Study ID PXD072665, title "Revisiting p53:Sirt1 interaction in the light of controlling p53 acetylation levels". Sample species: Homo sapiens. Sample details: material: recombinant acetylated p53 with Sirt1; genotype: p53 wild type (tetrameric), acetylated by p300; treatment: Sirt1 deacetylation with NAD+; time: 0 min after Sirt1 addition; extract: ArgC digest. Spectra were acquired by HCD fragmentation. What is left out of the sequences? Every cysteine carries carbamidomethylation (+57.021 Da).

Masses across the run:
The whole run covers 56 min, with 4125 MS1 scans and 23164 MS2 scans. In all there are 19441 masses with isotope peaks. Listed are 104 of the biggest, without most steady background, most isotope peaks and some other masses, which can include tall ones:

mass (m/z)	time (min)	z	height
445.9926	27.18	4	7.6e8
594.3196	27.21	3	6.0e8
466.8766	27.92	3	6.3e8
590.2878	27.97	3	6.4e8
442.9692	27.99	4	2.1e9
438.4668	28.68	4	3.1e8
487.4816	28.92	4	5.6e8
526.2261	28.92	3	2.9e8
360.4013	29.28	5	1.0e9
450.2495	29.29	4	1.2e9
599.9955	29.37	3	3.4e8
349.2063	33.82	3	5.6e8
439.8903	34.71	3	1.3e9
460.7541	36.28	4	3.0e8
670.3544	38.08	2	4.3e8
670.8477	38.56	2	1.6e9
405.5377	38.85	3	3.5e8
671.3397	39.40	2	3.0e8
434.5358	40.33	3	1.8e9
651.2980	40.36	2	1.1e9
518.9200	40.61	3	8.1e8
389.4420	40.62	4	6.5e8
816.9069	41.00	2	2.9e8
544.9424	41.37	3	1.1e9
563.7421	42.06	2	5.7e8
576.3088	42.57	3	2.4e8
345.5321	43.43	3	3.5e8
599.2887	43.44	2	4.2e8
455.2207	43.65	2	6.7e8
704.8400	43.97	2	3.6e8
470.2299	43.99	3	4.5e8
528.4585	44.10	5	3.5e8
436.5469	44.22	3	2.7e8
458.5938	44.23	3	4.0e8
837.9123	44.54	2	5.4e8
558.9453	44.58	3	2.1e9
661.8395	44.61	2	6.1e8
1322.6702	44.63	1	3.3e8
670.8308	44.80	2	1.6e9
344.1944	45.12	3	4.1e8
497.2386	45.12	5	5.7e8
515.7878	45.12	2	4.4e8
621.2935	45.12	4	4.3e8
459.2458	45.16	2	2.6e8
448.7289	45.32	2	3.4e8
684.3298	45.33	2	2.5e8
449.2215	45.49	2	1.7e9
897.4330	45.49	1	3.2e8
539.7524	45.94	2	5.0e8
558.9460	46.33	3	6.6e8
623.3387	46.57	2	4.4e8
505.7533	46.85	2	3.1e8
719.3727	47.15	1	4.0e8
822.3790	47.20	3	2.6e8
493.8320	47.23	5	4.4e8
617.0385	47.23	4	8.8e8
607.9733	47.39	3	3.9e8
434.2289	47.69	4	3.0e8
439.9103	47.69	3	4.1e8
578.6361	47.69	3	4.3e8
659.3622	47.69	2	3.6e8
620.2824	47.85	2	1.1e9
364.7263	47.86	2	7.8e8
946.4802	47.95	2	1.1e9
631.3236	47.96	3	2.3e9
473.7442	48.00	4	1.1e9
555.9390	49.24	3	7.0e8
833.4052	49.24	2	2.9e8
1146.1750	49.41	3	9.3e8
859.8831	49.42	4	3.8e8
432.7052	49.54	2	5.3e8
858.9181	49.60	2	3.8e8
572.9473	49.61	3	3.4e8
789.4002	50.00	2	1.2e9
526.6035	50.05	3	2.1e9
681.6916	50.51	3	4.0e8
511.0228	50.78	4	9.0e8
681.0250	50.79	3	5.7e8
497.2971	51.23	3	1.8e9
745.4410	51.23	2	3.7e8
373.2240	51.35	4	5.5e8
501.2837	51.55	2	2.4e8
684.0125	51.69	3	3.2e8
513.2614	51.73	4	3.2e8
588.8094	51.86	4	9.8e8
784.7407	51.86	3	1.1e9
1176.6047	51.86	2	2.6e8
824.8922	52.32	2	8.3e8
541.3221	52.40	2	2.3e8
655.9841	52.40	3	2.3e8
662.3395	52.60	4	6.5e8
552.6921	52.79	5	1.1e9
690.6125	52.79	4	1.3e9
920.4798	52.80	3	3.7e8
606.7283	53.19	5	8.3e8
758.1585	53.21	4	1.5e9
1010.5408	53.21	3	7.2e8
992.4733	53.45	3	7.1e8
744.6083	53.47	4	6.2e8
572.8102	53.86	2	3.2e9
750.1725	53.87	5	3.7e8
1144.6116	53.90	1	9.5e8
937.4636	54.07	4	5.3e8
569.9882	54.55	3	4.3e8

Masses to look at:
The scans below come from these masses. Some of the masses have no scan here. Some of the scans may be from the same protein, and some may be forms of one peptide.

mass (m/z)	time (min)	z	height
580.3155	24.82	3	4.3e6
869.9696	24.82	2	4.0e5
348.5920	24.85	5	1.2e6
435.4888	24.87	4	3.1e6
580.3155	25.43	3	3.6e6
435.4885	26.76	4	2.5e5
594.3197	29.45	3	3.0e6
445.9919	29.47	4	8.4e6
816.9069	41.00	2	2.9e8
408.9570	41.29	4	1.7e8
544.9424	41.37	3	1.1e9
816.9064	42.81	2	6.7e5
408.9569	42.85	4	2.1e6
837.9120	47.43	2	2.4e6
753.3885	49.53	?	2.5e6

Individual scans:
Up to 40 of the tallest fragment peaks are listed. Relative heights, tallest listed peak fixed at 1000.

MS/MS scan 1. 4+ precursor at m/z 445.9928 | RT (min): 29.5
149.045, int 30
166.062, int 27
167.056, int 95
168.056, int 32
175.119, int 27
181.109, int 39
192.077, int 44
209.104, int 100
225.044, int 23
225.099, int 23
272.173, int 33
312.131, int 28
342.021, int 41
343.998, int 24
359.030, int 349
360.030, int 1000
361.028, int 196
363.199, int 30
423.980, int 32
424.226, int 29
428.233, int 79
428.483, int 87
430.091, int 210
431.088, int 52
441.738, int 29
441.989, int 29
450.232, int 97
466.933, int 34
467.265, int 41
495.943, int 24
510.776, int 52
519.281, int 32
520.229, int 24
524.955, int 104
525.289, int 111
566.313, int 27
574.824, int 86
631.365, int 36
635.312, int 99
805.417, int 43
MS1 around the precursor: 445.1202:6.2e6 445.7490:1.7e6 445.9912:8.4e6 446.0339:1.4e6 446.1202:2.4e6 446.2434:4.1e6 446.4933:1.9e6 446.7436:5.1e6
Interpretation: AHSSHLKSKK[Acetyl]GQSTSR, probable, 90%; alternatively AHSSHLKSK[Acetyl]KGQSTSR, outside chance, 10%
Protein: Cellular tumor antigen p53 (TP53, P04637)
Fragment annotation, taking the likeliest candidate: 175.119 (y1); 181.109 (a2); 209.104 (b2); 312.131 (int(HSS)); 363.199 (y3); 428.233 (y15++++); 428.483 (y15++++ isotope); 441.738 (prec-NH3++++); 441.989 (prec-NH3++++ isotope); 450.232 (y4); 466.933 (y12+++); 467.265 (y8++); 495.943 (y13+++); 510.776 (y9++); 520.229 (b5); 524.955 (y14+++); 525.289 (y14+++ isotope); 566.313 (y10-NH3++); 574.824 (y10++); 631.365 (y11++); 635.312 (y6); 805.417 (y7)

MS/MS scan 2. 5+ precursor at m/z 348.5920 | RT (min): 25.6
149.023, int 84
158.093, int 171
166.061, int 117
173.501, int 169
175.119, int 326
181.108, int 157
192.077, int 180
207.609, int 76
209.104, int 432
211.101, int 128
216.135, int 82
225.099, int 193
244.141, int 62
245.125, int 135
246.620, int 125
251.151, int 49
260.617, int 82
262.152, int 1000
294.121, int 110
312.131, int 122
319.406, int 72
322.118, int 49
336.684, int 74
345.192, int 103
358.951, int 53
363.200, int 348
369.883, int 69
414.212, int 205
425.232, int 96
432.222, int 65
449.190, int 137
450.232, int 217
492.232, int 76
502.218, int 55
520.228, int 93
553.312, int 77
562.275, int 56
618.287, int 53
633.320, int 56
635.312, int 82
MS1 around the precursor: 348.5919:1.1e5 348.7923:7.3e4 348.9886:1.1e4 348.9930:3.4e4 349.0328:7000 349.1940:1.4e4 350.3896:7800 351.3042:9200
Compared with scan 1, this peptide measures about 42.02 Da lighter. Shared peaks include scan 1's b2, b5, y1, y3, y4 and y6.
Interpretation: AHSSHLKSKKGQSTSR, secure, 99%
Protein: Cellular tumor antigen p53 (TP53, P04637)
Fragment annotation: 158.093 (y1-NH3); 175.119 (y1); 181.108 (a2); 209.104 (b2); 216.135 (int(KS)); 225.099 (int(HS)); 244.141 (y2-H2O); 245.125 (y2-NH3); 251.151 (int(HL)); 260.617 (b5++); 262.152 (y2); 294.121 (int(HSS-H2O)); 312.131 (int(HSS)); 345.192 (prec-NH3^5); 363.200 (y3); 432.222 (y4-H2O); 449.190 (int(HSSH)); 450.232 (y4); 492.232 (a5); 502.218 (b5-H2O); 520.228 (b5); 618.287 (y6-NH3); 635.312 (y6)

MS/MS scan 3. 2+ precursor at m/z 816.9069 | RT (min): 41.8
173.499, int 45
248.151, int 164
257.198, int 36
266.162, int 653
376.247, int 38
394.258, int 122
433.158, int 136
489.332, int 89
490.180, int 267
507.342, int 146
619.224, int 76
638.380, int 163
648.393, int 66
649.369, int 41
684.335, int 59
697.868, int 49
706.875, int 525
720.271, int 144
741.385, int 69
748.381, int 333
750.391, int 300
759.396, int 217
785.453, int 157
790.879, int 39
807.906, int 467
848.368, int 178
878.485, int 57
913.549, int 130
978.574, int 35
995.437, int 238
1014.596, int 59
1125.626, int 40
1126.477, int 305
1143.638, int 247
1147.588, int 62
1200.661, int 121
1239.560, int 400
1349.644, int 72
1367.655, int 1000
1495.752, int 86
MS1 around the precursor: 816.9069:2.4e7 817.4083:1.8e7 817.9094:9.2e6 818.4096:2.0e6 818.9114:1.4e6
Interpretation: HKKLMFKTEGPDSD, secure, 99%
Protein: Cellular tumor antigen p53 (TP53, P04637)
Fragment annotation: 248.151 (b2-H2O); 257.198 (int(KK)); 266.162 (b2); 376.247 (b3-H2O); 394.258 (b3); 433.158 (y4); 489.332 (b4-H2O); 490.180 (y5); 507.342 (b4); 619.224 (y6); 638.380 (b5); 684.335 (y12++); 697.868 (b12-H2O++); 706.875 (b12++); 720.271 (y7); 741.385 (b13-H2O++); 748.381 (y13++); 750.391 (b13++); 785.453 (b6); 807.906 (prec-H2O++); 848.368 (y8); 913.549 (b7); 995.437 (y9); 1014.596 (b8); 1125.626 (b9-H2O); 1126.477 (y10); 1143.638 (b9); 1200.661 (b10); 1239.560 (y11); 1349.644 (y12-H2O); 1367.655 (y12); 1495.752 (y13)

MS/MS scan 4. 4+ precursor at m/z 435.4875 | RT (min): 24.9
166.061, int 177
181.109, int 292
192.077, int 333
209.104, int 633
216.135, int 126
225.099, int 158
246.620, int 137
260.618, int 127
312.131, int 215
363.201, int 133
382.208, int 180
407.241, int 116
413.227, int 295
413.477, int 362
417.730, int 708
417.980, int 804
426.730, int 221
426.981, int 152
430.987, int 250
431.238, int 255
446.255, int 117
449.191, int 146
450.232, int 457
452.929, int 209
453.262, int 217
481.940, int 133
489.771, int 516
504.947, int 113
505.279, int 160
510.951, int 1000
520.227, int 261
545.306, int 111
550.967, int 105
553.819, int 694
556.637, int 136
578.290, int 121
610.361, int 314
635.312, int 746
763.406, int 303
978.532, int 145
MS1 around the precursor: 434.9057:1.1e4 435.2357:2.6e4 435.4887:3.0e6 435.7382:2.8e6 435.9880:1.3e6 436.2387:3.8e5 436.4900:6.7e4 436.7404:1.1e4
Same neutral mass as scan 2, in a different charge state. Recurring here: scan 2's b2, b5, b5++, y3, y4 and y6.
Interpretation: AHSSHLKSKKGQSTSR, secure, 99%
Protein: Cellular tumor antigen p53 (TP53, P04637)
Fragment annotation: 181.109 (a2); 209.104 (b2); 216.135 (int(KS)); 225.099 (int(HS)); 260.618 (b5++); 312.131 (int(HSS)); 363.201 (y3); 382.208 (y7++); 407.241 (y11+++); 417.730 (y15++++); 417.980 (y15++++ isotope); 430.987 (prec-H2O++++); 431.238 (prec-H2O++++ isotope); 446.255 (y8++); 449.191 (int(HSSH)); 450.232 (y4); 452.929 (y12+++); 453.262 (y12+++ isotope); 481.940 (y13+++); 489.771 (y9++); 510.951 (y14+++); 520.227 (b5); 545.306 (y10-NH3++); 553.819 (y10++); 556.637 (y15+++); 578.290 (y5); 610.361 (y11++); 635.312 (y6); 763.406 (y7); 978.532 (y9)

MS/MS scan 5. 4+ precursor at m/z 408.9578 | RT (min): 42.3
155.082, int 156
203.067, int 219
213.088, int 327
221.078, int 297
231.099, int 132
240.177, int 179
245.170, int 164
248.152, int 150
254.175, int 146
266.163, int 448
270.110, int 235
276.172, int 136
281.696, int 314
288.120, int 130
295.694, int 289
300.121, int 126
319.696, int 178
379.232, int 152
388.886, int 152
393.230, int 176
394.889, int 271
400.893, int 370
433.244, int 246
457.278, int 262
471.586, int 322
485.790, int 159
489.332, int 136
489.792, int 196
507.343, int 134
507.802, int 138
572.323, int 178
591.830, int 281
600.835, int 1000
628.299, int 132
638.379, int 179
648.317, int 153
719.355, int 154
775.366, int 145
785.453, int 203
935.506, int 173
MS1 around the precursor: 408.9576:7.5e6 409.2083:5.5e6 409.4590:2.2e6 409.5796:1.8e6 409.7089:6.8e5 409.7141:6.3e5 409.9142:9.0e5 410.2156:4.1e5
Same neutral mass as scan 3, at another charge and at about the same time. Recurring here: that scan's b2, b4, b5 and b6.
Interpretation: HKKLMFKTEGPDSD, secure, 99%
Protein: Cellular tumor antigen p53 (TP53, P04637)
Fragment annotation: 155.082 (int(GP)); 203.067 (y2-H2O); 213.088 (int(PD)); 221.078 (y2); 231.099 (int(TE)); 245.170 (b4-H2O++); 248.152 (b2-H2O); 254.175 (b4++); 266.163 (b2); 270.110 (int(GPD)); 276.172 (int(FK)); 288.120 (int(TEG)); 300.121 (int(PDS)); 319.696 (b5++); 393.230 (b6++); 400.893 (b10+++); 433.244 (b11+++); 457.278 (b7++); 471.586 (b12+++); 489.332 (b4-H2O); 507.343 (b4); 507.802 (b8++); 572.323 (b9++); 591.830 (b10-H2O++); 600.835 (b10++); 638.379 (b5); 785.453 (b6)

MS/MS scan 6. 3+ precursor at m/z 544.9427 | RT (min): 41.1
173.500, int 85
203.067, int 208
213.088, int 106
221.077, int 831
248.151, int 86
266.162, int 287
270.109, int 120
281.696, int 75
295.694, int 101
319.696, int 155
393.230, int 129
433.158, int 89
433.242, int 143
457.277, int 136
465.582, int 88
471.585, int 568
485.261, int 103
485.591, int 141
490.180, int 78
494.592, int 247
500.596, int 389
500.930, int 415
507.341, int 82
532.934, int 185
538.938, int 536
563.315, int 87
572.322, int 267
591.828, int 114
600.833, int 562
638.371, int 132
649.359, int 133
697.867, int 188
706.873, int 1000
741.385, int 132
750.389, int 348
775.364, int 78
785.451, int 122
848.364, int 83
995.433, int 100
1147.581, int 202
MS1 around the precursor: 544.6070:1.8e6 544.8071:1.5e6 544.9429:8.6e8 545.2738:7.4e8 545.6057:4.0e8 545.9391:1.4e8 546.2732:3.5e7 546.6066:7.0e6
Same neutral mass as scan 5, at another charge. Recurring here: scan 5's b4, b5++, b6, b6++, b7++, b9++, b10++ and y2.
Interpretation: HKKLMFKTEGPDSD, secure, 99%
Protein: Cellular tumor antigen p53 (TP53, P04637)
Fragment annotation: 203.067 (y2-H2O); 213.088 (int(PD)); 221.077 (y2); 248.151 (b2-H2O); 266.162 (b2); 270.109 (int(GPD)); 319.696 (b5++); 393.230 (b6++); 433.158 (y4); 457.277 (b7++); 490.180 (y5); 507.341 (b4); 538.938 (prec-H2O+++); 563.315 (b9-H2O++); 572.322 (b9++); 591.828 (b10-H2O++); 600.833 (b10++); 649.359 (b11++); 697.867 (b12-H2O++); 706.873 (b12++); 741.385 (b13-H2O++); 750.389 (b13++); 785.451 (b6); 848.364 (y8); 995.433 (y9)

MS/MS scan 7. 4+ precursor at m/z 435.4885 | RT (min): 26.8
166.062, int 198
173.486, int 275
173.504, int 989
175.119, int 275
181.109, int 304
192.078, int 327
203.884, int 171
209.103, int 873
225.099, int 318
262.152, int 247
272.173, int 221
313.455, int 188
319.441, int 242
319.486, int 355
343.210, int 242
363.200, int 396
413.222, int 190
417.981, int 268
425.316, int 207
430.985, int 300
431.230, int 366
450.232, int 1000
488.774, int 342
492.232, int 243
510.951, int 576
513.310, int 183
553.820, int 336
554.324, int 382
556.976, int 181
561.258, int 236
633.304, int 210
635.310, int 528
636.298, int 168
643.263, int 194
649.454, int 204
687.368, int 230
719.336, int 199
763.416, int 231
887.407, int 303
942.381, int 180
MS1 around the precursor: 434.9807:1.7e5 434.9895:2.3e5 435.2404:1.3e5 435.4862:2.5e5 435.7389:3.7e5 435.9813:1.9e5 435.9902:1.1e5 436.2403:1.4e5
Same neutral mass as scan 2, at another charge. Recurring here: that scan's b2, y1, y2, y3, y4 and y6.
Interpretation: AHSSHLKSKKGQSTSR, secure, 99%
Protein: Cellular tumor antigen p53 (TP53, P04637)
Fragment annotation: 175.119 (y1); 181.109 (a2); 209.103 (b2); 225.099 (int(HS)); 262.152 (y2); 363.200 (y3); 430.985 (prec-H2O++++); 431.230 (prec-NH3++++); 450.232 (y4); 488.774 (b9++); 510.951 (y14+++); 553.820 (y10++); 554.324 (y10++ isotope); 561.258 (y5-NH3); 633.304 (b6); 635.310 (y6); 763.416 (y7)

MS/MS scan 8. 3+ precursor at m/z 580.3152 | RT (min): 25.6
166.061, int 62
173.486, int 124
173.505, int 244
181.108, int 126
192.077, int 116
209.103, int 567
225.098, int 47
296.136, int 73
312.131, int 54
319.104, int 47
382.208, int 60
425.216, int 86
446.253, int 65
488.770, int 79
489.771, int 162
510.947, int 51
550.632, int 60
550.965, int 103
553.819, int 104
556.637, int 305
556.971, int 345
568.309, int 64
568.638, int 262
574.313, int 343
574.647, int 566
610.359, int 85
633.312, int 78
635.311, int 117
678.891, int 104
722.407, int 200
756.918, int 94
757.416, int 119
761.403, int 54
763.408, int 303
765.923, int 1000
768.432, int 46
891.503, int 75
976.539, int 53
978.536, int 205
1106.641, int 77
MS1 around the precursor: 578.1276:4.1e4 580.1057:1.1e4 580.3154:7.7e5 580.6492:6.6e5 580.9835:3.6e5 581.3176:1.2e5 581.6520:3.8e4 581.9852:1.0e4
The same neutral mass as scan 7, in a different charge state. Shared peaks include that scan's b2, b6, b9++, y6, y7 and y10++.
Interpretation: AHSSHLKSKKGQSTSR, secure, 99%
Protein: Cellular tumor antigen p53 (TP53, P04637)
Fragment annotation: 181.108 (a2); 209.103 (b2); 225.098 (int(HS)); 296.136 (b3); 312.131 (int(HSS)); 382.208 (y7++); 425.216 (int(SSHL)); 446.253 (y8++); 488.770 (b9++); 489.771 (y9++); 553.819 (y10++); 556.637 (y15+++); 556.971 (y15+++ isotope); 574.313 (prec-H2O+++); 574.647 (prec-NH3+++); 610.359 (y11++); 633.312 (b6); 635.311 (y6); 678.891 (y12++); 722.407 (y13++); 756.918 (y14-H2O++); 757.416 (y14-NH3++); 761.403 (b7); 763.408 (y7); 765.923 (y14++); 891.503 (y8); 976.539 (b9); 978.536 (y9)

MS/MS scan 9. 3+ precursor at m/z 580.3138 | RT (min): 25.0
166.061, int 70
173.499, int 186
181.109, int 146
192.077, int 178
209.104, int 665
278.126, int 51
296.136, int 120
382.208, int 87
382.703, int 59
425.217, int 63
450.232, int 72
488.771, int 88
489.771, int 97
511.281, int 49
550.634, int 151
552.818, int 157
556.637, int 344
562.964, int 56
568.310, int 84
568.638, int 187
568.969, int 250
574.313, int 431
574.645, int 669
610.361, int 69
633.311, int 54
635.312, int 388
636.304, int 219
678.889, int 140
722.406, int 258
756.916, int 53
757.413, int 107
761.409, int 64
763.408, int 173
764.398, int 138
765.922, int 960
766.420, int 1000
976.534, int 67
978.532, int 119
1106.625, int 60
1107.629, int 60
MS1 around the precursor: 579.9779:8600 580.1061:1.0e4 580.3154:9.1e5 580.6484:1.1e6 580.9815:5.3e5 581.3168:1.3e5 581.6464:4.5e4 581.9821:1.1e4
The same neutral mass as scan 4, in a different charge state and at about the same time. Shared peaks include that scan's y4, y6, y7, y7++, y9, y9++, y11++ and y15+++.
Interpretation: AHSSHLKSKKGQSTSR, secure, 99%
Protein: Cellular tumor antigen p53 (TP53, P04637)
Fragment annotation: 181.109 (a2); 209.104 (b2); 278.126 (b3-H2O); 296.136 (b3); 382.208 (y7++); 425.217 (int(SSHL)); 450.232 (y4); 488.771 (b9++); 489.771 (y9++); 552.818 (b10++); 556.637 (y15+++); 574.313 (prec-H2O+++); 574.645 (prec-NH3+++); 610.361 (y11++); 633.311 (b6); 635.312 (y6); 678.889 (y12++); 722.406 (y13++); 756.916 (y14-H2O++); 757.413 (y14-NH3++); 761.409 (b7); 763.408 (y7); 765.922 (y14++); 766.420 (y14++ isotope); 976.534 (b9); 978.532 (y9); 1106.625 (y10); 1107.629 (y10 isotope)

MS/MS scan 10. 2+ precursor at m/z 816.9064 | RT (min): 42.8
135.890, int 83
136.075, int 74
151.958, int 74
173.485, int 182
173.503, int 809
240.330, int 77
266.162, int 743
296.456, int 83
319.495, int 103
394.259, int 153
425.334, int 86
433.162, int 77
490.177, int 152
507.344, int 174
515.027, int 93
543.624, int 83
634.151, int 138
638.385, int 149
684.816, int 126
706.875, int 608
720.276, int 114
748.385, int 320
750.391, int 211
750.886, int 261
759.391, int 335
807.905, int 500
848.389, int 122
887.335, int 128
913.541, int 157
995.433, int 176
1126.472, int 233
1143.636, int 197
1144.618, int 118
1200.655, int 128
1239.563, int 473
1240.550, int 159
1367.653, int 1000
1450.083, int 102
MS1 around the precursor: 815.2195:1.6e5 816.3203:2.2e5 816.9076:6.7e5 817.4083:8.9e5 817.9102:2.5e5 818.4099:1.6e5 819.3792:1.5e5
The same precursor as scan 3. Recurring here: that scan's y4, y5, y7, y9, y10, y11, y12 and y13++.
Interpretation: HKKLMFKTEGPDSD, secure, 99%
Protein: Cellular tumor antigen p53 (TP53, P04637)
Fragment annotation: 266.162 (b2); 394.259 (b3); 433.162 (y4); 490.177 (y5); 507.344 (b4); 638.385 (b5); 706.875 (b12++); 720.276 (y7); 748.385 (y13++); 750.391 (b13++); 750.886 (b13++ isotope); 807.905 (prec-H2O++); 913.541 (b7); 995.433 (y9); 1126.472 (y10); 1143.636 (b9); 1200.655 (b10); 1239.563 (y11); 1367.653 (y12)

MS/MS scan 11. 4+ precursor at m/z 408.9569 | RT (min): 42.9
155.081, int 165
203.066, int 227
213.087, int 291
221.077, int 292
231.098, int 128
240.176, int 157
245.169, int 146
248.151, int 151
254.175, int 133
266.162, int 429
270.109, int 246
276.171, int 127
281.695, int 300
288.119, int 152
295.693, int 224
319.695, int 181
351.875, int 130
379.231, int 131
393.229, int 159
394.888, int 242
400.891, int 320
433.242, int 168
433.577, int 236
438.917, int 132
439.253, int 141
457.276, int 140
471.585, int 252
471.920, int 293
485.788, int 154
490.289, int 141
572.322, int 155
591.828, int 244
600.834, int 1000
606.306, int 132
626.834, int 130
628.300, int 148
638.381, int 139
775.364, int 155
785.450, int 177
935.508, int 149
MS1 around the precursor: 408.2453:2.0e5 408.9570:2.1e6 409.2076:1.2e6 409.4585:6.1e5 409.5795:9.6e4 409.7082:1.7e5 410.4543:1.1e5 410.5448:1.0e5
Same neutral mass as scan 3, at another charge. The peaks in common include scan 3's b2, b5 and b6.
Interpretation: HKKLMFKTEGPDSD, secure, 99%
Protein: Cellular tumor antigen p53 (TP53, P04637)
Fragment annotation: 155.081 (int(GP)); 203.066 (y2-H2O); 213.087 (int(PD)); 221.077 (y2); 231.098 (int(TE)); 245.169 (b4-H2O++); 248.151 (b2-H2O); 254.175 (b4++); 266.162 (b2); 270.109 (int(GPD)); 276.171 (int(FK)); 288.119 (int(TEG)); 319.695 (b5++); 393.229 (b6++); 400.891 (b10+++); 433.242 (b11+++); 433.577 (b11+++ isotope); 457.276 (b7++); 471.585 (b12+++); 471.920 (b12+++ isotope); 572.322 (b9++); 591.828 (b10-H2O++); 600.834 (b10++); 638.381 (b5); 785.450 (b6)

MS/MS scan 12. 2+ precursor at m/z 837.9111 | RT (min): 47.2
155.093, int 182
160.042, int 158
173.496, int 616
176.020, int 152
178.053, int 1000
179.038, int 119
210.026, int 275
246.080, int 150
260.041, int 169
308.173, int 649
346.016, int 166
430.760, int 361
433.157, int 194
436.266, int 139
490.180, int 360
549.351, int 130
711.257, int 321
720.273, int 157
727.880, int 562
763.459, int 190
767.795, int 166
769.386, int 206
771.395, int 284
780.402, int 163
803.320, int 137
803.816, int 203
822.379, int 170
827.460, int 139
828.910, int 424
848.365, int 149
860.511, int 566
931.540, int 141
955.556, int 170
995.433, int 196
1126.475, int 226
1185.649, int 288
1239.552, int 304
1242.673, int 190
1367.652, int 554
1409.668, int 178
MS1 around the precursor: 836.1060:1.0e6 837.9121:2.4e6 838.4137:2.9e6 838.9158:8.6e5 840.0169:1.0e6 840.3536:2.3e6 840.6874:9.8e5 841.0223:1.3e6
Against scan 6, this peptide measures about 42.00 Da heavier. Recurring here: scan 6's y4, y5, y8 and y9. Moved by the same mass, divided by the ion's charge: that scan's b4 to 549.351, b6 to 827.460, b12++ to 727.880, b13++ to 771.395.
Interpretation: HK[Acetyl]KLMFKTEGPDSD, secure, 99%
Protein: Cellular tumor antigen p53 (TP53, P04637)
Fragment annotation: 308.173 (b2); 433.157 (y4); 436.266 (b3); 490.180 (y5); 549.351 (b4); 720.273 (y7); 727.880 (b12++); 769.386 (y13++); 771.395 (b13++); 827.460 (b6); 828.910 (prec-H2O++); 848.365 (y8); 955.556 (b7); 995.433 (y9); 1126.475 (y10); 1185.649 (b9); 1239.552 (y11); 1242.673 (b10); 1367.652 (y12)

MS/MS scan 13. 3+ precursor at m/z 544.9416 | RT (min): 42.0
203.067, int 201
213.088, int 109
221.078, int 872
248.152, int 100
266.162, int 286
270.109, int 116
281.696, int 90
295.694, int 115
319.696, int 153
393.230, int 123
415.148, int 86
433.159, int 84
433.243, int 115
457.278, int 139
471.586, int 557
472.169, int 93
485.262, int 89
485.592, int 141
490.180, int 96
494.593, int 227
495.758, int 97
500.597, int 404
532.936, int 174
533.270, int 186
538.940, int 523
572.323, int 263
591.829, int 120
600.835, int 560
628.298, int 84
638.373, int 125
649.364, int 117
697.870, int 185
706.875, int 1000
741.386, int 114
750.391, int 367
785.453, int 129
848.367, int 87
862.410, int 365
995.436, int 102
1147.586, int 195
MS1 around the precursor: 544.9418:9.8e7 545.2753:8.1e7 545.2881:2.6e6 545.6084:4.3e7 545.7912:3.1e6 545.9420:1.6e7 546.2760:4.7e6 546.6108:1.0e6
The same neutral mass as scan 5, at another charge and at about the same time. Recurring here: scan 5's b2, b5++, b6, b6++, b7++, b9++, b10++ and y2.
Interpretation: HKKLMFKTEGPDSD, secure, 99%
Protein: Cellular tumor antigen p53 (TP53, P04637)
Fragment annotation: 203.067 (y2-H2O); 213.088 (int(PD)); 221.078 (y2); 248.152 (b2-H2O); 266.162 (b2); 270.109 (int(GPD)); 319.696 (b5++); 393.230 (b6++); 415.148 (y4-H2O); 433.159 (y4); 457.278 (b7++); 472.169 (y5-H2O); 490.180 (y5); 538.940 (prec-H2O+++); 572.323 (b9++); 591.829 (b10-H2O++); 600.835 (b10++); 649.364 (b11++); 697.870 (b12-H2O++); 706.875 (b12++); 741.386 (b13-H2O++); 750.391 (b13++); 785.453 (b6); 848.367 (y8); 995.436 (y9)

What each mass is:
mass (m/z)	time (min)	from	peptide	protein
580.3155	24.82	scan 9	AHSSHLKSKKGQSTSR	TP53
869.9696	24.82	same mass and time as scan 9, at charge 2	AHSSHLKSKKGQSTSR	TP53
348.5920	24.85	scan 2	AHSSHLKSKKGQSTSR	TP53
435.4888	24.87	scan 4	AHSSHLKSKKGQSTSR	TP53
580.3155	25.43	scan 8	AHSSHLKSKKGQSTSR	TP53
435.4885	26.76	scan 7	AHSSHLKSKKGQSTSR	TP53
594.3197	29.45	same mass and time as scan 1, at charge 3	AHSSHLKSKK[Acetyl]GQSTSR (site uncertain)	TP53
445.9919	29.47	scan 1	AHSSHLKSKK[Acetyl]GQSTSR (site uncertain)	TP53
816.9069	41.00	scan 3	HKKLMFKTEGPDSD	TP53
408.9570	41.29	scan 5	HKKLMFKTEGPDSD	TP53
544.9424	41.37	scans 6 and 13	HKKLMFKTEGPDSD	TP53
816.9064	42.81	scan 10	HKKLMFKTEGPDSD	TP53
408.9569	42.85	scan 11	HKKLMFKTEGPDSD	TP53
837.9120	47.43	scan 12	HK[Acetyl]KLMFKTEGPDSD	TP53
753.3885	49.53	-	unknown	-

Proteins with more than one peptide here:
- Scans 1, 2, 3, 4, 5, 6, 7, 8, 9, 10, 11, 12 and 13: 2 peptides of Cellular tumor antigen p53 (TP53, P04637). These scans cover residues 364-393 of its 393 residues.